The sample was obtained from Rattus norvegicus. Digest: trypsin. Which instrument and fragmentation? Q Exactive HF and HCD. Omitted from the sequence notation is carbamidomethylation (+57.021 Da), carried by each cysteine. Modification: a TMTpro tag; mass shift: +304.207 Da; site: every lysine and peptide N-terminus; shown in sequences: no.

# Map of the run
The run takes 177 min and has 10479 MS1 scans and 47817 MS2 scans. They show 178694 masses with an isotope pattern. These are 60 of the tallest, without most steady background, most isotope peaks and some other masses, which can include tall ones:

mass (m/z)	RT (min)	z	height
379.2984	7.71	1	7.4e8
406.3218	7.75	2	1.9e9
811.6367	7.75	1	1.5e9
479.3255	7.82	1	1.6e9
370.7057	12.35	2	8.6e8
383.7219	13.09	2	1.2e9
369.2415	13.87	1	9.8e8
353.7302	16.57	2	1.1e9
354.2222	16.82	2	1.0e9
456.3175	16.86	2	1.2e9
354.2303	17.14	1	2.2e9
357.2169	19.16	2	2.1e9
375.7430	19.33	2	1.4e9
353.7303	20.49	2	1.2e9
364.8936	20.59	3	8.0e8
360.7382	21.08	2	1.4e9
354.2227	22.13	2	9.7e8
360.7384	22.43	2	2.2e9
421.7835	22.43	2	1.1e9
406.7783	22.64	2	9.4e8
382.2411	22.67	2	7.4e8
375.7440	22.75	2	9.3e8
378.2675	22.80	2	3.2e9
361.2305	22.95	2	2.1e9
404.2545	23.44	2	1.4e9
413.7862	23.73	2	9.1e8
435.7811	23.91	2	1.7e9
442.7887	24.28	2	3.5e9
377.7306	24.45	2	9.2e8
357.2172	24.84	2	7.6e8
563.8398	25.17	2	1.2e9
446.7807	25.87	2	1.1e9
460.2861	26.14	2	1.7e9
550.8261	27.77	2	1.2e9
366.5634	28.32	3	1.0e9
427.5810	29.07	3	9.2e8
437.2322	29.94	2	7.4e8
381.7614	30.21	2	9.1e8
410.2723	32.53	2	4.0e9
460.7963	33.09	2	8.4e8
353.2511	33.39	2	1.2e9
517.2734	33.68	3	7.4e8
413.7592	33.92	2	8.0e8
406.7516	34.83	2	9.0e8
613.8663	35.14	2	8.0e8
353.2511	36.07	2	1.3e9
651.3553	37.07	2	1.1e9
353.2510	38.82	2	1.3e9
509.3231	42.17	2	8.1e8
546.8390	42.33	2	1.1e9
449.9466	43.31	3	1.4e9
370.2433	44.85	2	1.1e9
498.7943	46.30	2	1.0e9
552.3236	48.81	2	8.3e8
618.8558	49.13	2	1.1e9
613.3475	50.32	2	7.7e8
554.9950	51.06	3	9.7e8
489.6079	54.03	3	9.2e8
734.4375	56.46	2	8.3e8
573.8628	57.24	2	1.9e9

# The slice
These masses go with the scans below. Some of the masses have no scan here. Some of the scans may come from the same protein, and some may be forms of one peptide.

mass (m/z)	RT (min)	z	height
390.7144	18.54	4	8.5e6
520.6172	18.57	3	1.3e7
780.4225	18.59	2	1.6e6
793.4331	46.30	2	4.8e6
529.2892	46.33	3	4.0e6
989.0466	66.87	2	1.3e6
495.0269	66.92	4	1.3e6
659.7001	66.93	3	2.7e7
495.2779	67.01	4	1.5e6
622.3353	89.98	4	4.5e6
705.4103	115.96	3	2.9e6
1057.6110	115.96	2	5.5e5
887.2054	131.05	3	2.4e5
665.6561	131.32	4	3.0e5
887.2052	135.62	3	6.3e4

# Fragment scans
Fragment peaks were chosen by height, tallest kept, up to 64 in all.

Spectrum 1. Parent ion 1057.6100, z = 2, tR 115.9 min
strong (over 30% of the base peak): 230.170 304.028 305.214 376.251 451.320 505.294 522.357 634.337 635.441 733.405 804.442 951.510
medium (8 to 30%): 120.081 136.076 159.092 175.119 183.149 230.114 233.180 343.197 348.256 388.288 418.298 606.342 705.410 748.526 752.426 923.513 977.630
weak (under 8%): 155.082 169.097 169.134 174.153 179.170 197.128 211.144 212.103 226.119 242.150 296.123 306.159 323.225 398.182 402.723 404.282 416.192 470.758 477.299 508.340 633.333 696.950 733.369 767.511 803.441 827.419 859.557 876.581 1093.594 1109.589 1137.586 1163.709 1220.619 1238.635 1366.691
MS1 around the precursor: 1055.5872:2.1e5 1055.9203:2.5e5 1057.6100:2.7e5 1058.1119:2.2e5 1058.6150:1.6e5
Fragment ions: 451.320 y1 +K | 522.357 y2 +A | 635.441 y3 +L | 748.526 y4 +L | 876.581 y5 +Q | 977.630 y6 +T | 1163.709 y7 +W | 376.251 b1 +A | 505.294 b2 +E | 634.337 b3 +E | 733.405 b4 +V | 804.442 b5 +A | 951.510 b6 +F | 1137.586 b7 +W | 1238.635 b8 +T | 1366.691 b9 +Q | 859.557 y5-NH3 | 1220.619 b8-H2O | 348.256 a1 | 477.299 a2 | 606.342 a3 | 705.410 a4 | 923.513 a6 | 1109.589 a7 | 212.103 int(TQ-H2O) | 230.114 int(TQ) | 242.150 int(QL) | 343.197 int(TQL) | 398.182 int(WTQ-H2O) | 416.192 int(WTQ) | 120.081 F immonium | 159.092 W immonium | 305.214 cleaved tag
Best match: AEEVAFWTQLLAK (near certain)

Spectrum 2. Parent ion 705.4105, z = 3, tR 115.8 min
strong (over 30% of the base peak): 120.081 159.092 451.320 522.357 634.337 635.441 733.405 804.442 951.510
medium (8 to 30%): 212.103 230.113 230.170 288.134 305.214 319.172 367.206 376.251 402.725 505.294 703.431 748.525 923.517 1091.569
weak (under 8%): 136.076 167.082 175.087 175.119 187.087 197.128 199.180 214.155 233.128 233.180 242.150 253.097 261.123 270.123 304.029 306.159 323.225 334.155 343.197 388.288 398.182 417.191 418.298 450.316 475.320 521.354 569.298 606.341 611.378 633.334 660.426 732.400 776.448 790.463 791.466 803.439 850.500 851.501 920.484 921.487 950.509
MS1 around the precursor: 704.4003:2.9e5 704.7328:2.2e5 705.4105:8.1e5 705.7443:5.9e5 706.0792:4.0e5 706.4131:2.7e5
Same neutral mass as scan 1, at another charge and at about the same time. Recurring here: that scan's b3, b4, b5, b6, y1, y2, y3 and y4.
Fragment ions: 451.320 y1 +K | 522.357 y2 +A | 635.441 y3 +L | 748.525 y4 +L | 376.251 b1 +A | 505.294 b2 +E | 634.337 b3 +E | 733.405 b4 +V | 804.442 b5 +A | 951.510 b6 +F | 606.341 a3 | 776.448 a5 | 923.517 a6 | 212.103 int(TQ-H2O) | 214.155 int(QL-CO) | 230.113 int(TQ) | 242.150 int(QL) | 270.123 int(WT-H2O) | 288.134 int(WT) | 306.159 int(FW-CO) | 334.155 int(FW) | 343.197 int(TQL) | 120.081 F immonium | 159.092 W immonium | 305.214 cleaved tag
Best match: AEEVAFWTQLLAK (near certain)

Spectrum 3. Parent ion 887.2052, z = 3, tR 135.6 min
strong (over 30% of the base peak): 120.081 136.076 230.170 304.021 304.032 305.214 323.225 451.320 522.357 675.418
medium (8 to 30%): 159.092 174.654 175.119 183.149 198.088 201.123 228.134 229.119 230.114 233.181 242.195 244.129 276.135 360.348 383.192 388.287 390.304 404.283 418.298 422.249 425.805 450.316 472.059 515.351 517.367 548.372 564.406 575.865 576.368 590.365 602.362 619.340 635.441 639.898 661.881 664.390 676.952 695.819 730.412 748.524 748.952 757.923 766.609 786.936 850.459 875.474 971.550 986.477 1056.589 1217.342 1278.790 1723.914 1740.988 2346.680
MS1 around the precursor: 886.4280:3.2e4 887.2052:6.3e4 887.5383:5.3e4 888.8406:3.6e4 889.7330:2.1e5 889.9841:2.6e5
Compared with scan 2, this peptide measures about 545.38 Da heavier. Shared peaks include scan 2's y1, y2, y3 and y4. Shifted by that mass: scan 2's b4 to 1278.790 (b6 here).
Fragment ions: 451.320 y1 +K | 522.357 y2 +A | 635.441 y3 +L | 748.524 y4 +L | 418.298 b1 +L | 425.805 b2++ +K | 590.365 b5++ +AEE | 1278.790 b6 +V | 639.898 b6++ | 675.418 b7++ +A | 748.952 b8++ +F | 390.304 a1 | 120.081 F immonium | 159.092 W immonium | 305.214 cleaved tag
Best match: LKAEEVAFWTQLLAK (near certain)

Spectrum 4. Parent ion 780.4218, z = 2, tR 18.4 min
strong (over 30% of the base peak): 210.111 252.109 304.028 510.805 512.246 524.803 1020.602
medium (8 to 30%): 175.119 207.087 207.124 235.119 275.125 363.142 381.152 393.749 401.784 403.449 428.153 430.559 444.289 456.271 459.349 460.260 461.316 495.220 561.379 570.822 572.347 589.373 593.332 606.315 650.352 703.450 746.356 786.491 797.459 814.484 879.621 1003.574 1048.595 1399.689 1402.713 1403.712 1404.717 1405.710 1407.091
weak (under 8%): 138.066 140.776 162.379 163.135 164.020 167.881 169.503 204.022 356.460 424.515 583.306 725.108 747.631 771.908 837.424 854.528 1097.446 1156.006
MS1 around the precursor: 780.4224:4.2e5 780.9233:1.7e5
Fragment ions: 512.246 y4 | 746.356 y6 +PH | 461.316 b1 +R | 589.373 b2 +Q | 814.484 b4 +PQ | 456.271 b5++ +P | 1048.595 b6 +H | 524.803 b6++ | 593.332 b7++ +H | 650.352 b8++ +N | 495.220 y4-NH3 | 572.347 b2-NH3 | 797.459 b4-NH3 | 561.379 a2 | 786.491 a4 | 1020.602 a6 | 771.908 parent-NH3++ | 363.142 int(HNE-H2O) | 381.152 int(HNE)
Best match: RQPQPHHNEL (near certain)

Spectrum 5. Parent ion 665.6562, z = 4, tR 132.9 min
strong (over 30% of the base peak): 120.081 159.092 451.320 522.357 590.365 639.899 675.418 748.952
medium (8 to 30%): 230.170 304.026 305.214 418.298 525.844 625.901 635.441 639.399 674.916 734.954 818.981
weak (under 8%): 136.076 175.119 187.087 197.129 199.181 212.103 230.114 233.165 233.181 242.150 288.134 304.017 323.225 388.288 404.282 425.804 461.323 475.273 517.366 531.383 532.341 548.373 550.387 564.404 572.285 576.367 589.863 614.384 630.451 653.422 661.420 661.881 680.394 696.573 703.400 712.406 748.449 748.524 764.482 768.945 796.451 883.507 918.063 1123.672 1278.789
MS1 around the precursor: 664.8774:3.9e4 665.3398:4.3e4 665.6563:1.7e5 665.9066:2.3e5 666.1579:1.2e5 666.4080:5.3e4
The same neutral mass as scan 3, in a different charge state, but 3 min earlier. Recurring here: that scan's b6, b6++, b7++, b8++, y1, y2, y3 and y4.
Fragment ions: 451.320 y1 +K | 522.357 y2 +A | 635.441 y3 +L | 748.524 y4 +L | 418.298 b1 +L | 425.804 b2++ +K | 461.323 b3++ +A | 525.844 b4++ +E | 590.365 b5++ +E | 1278.789 b6 +V | 639.899 b6++ | 675.418 b7++ +A | 748.952 b8++ +F | 883.507 b10-H2O++ | 212.103 int(TQ-H2O) | 230.114 int(TQ) | 242.150 int(QL) | 288.134 int(WT) | 120.081 F immonium | 159.092 W immonium | 305.214 cleaved tag
Best match: LKAEEVAFWTQLLAK (near certain)

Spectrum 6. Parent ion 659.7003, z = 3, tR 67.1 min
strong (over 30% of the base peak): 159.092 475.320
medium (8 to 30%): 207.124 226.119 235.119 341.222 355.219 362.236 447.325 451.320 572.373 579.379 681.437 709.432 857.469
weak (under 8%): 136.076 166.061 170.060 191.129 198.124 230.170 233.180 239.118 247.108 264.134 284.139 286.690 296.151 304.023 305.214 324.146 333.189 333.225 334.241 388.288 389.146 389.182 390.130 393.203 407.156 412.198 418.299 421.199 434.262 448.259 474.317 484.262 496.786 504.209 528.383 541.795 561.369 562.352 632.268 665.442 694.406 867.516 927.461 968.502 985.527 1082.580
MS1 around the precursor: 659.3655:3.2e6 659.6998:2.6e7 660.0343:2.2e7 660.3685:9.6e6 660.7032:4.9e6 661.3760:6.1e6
Fragment ions: 451.320 y1 +K | 579.379 y2 +Q | 694.406 y3 +D | 857.469 y4 +Y | 985.527 y5 +Q | 1082.580 y6 +P | 541.795 y6++ | 362.236 b1 +G | 475.320 b2 +L | 572.373 b3 +P | 709.432 b4 +H | 355.219 b4++ | 448.259 b5++ +W | 496.786 b6++ +P | 561.369 y2-H2O | 562.352 y2-NH3 | 968.502 y5-NH3 | 484.262 y5-H2O++ | 334.241 a1 | 447.325 a2 | 681.437 a4 | 198.124 int(PQ-CO) | 207.124 int(PH-CO) | 226.119 int(PQ) | 235.119 int(PH) | 284.139 int(WP) | 296.151 int(HW-CO) | 324.146 int(HW) | 389.182 int(PQY) | 407.156 int(QYD) | 412.198 int(WPQ) | 421.199 int(PHW) | 504.209 int(PQYD) | 632.268 int(PQYDQ) | 136.076 Y immonium | 159.092 W immonium | 305.214 cleaved tag
Best match: GLPHWPQYDQK (near certain)

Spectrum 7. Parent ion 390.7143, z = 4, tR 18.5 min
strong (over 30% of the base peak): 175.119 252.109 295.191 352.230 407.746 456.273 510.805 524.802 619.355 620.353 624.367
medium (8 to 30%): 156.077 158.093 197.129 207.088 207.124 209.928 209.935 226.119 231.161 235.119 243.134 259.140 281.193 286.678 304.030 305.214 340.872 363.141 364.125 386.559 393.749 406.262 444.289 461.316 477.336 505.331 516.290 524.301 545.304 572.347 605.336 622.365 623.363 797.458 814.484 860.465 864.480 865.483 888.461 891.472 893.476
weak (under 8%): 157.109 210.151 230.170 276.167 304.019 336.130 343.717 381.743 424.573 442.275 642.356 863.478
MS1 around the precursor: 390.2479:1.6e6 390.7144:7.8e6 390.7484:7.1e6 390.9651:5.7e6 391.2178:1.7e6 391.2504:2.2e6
Same neutral mass as scan 4, in a different charge state and at about the same time. The peaks in common include scan 4's b1, b4, b5++ and b6++.
Fragment ions: 461.316 b1 +R | 231.161 b1++ | 295.191 b2++ +Q | 343.717 b3++ +P | 814.484 b4 +Q | 407.746 b4++ | 456.273 b5++ +P | 524.802 b6++ +H | 243.134 y2-H2O | 572.347 b2-NH3 | 286.678 b2-NH3++ | 797.458 b4-NH3 | 516.290 b6-NH3++ | 305.214 cleaved tag
Best match: RQPQPHHNEL (near certain)

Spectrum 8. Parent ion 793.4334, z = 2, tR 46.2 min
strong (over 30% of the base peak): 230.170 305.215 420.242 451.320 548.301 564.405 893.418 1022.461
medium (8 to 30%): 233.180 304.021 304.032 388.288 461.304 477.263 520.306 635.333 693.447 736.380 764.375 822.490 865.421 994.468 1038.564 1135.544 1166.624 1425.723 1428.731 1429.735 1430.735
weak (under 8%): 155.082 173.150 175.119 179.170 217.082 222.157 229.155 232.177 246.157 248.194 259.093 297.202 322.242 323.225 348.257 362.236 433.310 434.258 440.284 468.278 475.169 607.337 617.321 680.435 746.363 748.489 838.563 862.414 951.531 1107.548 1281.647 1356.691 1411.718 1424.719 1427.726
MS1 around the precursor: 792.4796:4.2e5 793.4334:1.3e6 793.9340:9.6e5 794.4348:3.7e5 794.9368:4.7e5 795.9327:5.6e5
Fragment ions: 451.320 y1 +K | 564.405 y2 +I | 693.447 y3 +E | 822.490 y4 +E | 951.531 y5 +E | 1038.564 y6 +S | 1166.624 y8 +GA | 420.242 b1 +D | 477.263 b2 +G | 548.301 b3 +A | 635.333 b4 +S | 764.375 b5 +E | 893.418 b6 +E | 1022.461 b7 +E | 1135.544 b8 +I | 433.310 y1-H2O | 617.321 b4-H2O | 746.363 b5-H2O | 520.306 a3 | 607.337 a4 | 736.380 a5 | 865.421 a6 | 994.468 a7 | 1107.548 a8 | 217.082 int(SE) | 259.093 int(EE) | 475.169 int(SEEE) | 305.215 cleaved tag
Best match: DGASEEEIK (near certain)

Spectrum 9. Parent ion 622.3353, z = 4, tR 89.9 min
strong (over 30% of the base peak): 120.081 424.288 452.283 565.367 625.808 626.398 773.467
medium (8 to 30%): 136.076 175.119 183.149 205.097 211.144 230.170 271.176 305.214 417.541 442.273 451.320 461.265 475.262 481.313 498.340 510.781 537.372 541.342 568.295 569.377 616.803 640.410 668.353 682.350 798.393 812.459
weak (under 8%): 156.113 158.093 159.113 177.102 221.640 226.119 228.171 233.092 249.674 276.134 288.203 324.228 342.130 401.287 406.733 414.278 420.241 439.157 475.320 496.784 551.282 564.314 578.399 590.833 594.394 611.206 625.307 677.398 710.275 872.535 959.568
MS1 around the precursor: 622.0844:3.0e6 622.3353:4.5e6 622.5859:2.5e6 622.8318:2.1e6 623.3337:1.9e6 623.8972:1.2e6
Fragment ions: 175.119 y1 +R | 288.203 y2 +L | 401.287 y3 +I | 498.340 y4 +P | 249.674 y4++ | 569.377 y5 +A | 626.398 y6 +G | 773.467 y7 +F | 872.535 y8 +V | 959.568 y9 +S | 442.273 b1 +H | 221.640 b1++ | 541.342 b2 +V | 271.176 b2++ | 640.410 b3 +V | 812.459 b5 +GD | 406.733 b5++ | 475.262 b6++ +H | 510.781 b7++ +A | 568.295 b8++ +D | 625.808 b9++ +D | 417.541 b9+++ | 682.350 b10++ +L | 158.093 y1-NH3 | 481.313 y4-NH3 | 616.803 b9-H2O++ | 798.393 b12-H2O++ | 414.278 a1 | 177.102 int(FG-CO) | 183.149 int(PI-CO) | 205.097 int(FG) | 211.144 int(PI) | 226.119 int(GAP) | 276.134 int(FGA) | 324.228 int(PIL) | 439.157 int(DHAD) | 120.081 F immonium | 136.076 Y immonium | 305.214 cleaved tag
Best match: HVVGDHADDLYSVFGAPILR selected as M+1 (near certain)

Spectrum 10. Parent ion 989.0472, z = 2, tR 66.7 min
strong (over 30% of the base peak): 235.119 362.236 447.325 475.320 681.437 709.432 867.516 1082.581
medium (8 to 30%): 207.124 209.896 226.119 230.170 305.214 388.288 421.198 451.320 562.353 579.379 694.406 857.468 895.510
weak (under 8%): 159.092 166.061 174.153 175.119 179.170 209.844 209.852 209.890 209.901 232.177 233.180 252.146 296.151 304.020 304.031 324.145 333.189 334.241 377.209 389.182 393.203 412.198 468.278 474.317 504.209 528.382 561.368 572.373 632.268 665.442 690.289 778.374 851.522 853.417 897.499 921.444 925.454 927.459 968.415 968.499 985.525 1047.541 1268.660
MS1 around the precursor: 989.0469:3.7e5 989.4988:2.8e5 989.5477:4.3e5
The same neutral mass as scan 6, at another charge and at about the same time. The peaks in common include scan 6's b3, b4, y1, y2, y3, y4, y5 and y6.
Fragment ions: 451.320 y1 +K | 579.379 y2 +Q | 694.406 y3 +D | 857.468 y4 +Y | 985.525 y5 +Q | 1082.581 y6 +P | 1268.660 y7 +W | 362.236 b1 +G | 475.320 b2 +L | 572.373 b3 +P | 709.432 b4 +H | 895.510 b5 +W | 561.368 y2-H2O | 562.353 y2-NH3 | 968.499 y5-NH3 | 334.241 a1 | 447.325 a2 | 681.437 a4 | 867.516 a5 | 207.124 int(PH-CO) | 226.119 int(PQ) | 235.119 int(PH) | 296.151 int(HW-CO) | 324.145 int(HW) | 389.182 int(PQY) | 412.198 int(WPQ) | 421.198 int(PHW) | 504.209 int(PQYD) | 632.268 int(PQYDQ) | 159.092 W immonium | 305.214 cleaved tag
Best match: GLPHWPQYDQK (near certain)

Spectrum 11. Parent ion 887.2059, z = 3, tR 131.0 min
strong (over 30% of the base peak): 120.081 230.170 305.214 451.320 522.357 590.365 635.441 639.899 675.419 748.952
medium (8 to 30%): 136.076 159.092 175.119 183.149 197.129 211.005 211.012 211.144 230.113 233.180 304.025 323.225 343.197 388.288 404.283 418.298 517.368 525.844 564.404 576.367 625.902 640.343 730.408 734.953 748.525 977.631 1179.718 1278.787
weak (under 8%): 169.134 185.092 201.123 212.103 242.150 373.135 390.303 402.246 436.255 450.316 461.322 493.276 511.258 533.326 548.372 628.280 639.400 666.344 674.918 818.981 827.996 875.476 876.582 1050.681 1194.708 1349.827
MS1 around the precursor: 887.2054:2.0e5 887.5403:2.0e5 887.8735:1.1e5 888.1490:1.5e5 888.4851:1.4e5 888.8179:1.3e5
The same neutral mass as scan 5, at another charge, but 2 min earlier. Recurring here: that scan's b6, b6++, b7++, b8++, y1, y2, y3 and y4.
Fragment ions: 451.320 y1 +K | 522.357 y2 +A | 635.441 y3 +L | 748.525 y4 +L | 876.582 y5 +Q | 977.631 y6 +T | 418.298 b1 +L | 461.322 b3++ +KA | 1050.681 b4 +E | 525.844 b4++ | 1179.718 b5 +E | 590.365 b5++ | 1278.787 b6 +V | 639.899 b6++ | 1349.827 b7 +A | 675.419 b7++ | 748.952 b8++ +F | 390.303 a1 | 212.103 int(TQ-H2O) | 230.113 int(TQ) | 242.150 int(QL) | 343.197 int(TQL) | 120.081 F immonium | 159.092 W immonium | 305.214 cleaved tag
Best match: LKAEEVAFWTQLLAK (near certain)

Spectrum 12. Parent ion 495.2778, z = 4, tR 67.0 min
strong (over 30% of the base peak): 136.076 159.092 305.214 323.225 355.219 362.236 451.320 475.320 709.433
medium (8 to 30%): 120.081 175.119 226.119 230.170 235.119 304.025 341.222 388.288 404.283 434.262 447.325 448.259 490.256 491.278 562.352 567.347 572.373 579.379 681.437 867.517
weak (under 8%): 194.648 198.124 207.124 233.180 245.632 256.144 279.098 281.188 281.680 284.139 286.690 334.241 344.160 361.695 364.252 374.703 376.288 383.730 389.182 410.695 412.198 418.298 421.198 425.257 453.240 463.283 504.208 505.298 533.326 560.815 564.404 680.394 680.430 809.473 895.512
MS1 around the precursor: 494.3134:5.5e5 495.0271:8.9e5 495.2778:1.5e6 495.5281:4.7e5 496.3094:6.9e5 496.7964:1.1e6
Fragment ions: 451.320 y1 +K | 579.379 y2 +Q | 362.236 b1 +G | 475.320 b2 +L | 572.373 b3 +P | 709.433 b4 +H | 355.219 b4++ | 895.512 b5 +W | 448.259 b5++ | 560.815 b7++ +PQ | 562.352 y2-NH3 | 281.680 y2-NH3++ | 334.241 a1 | 447.325 a2 | 681.437 a4 | 867.517 a5 | 198.124 int(PQ-CO) | 207.124 int(PH-CO) | 226.119 int(PQ) | 235.119 int(PH) | 256.144 int(WP-CO) | 279.098 int(YD) | 284.139 int(WP) | 389.182 int(PQY) | 412.198 int(WPQ) | 421.198 int(PHW) | 504.208 int(PQYD) | 136.076 Y immonium | 159.092 W immonium | 305.214 cleaved tag
Best match: GLPHWPQYDQK selected as M+1 (near certain)

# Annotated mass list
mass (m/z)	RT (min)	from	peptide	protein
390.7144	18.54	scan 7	RQPQPHHNEL	Ces1f (or a close relative)
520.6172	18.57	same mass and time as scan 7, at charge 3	RQPQPHHNEL	Ces1f (or a close relative)
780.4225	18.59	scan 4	RQPQPHHNEL	Ces1f (or a close relative)
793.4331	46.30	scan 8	DGASEEEIK	Ces1f (or a close relative)
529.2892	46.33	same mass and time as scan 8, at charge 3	DGASEEEIK	Ces1f (or a close relative)
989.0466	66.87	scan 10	GLPHWPQYDQK	Ces1f (or a close relative)
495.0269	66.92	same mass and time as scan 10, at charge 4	GLPHWPQYDQK	Ces1f (or a close relative)
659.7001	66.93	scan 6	GLPHWPQYDQK	Ces1f (or a close relative)
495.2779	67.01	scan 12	GLPHWPQYDQK selected as M+1	Ces1f (or a close relative)
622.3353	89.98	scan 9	HVVGDHADDLYSVFGAPILR selected as M+1	Ces1f
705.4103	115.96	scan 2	AEEVAFWTQLLAK	Ces1f (or a close relative)
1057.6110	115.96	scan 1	AEEVAFWTQLLAK	Ces1f (or a close relative)
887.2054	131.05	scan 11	LKAEEVAFWTQLLAK	Ces1f (or a close relative)
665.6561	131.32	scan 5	LKAEEVAFWTQLLAK	Ces1f (or a close relative)
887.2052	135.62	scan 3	LKAEEVAFWTQLLAK	Ces1f (or a close relative)

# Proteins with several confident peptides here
- Scans 1, 2, 3, 4, 5, 6, 7, 8, 9, 10, 11 and 12: 6 peptides of Liver carboxylesterase 1F (Ces1f, Q64573). These scans cover residues 461-489, 511-521 and 537-561 of its 561 residues. 5 of the peptides could also come from a close relative.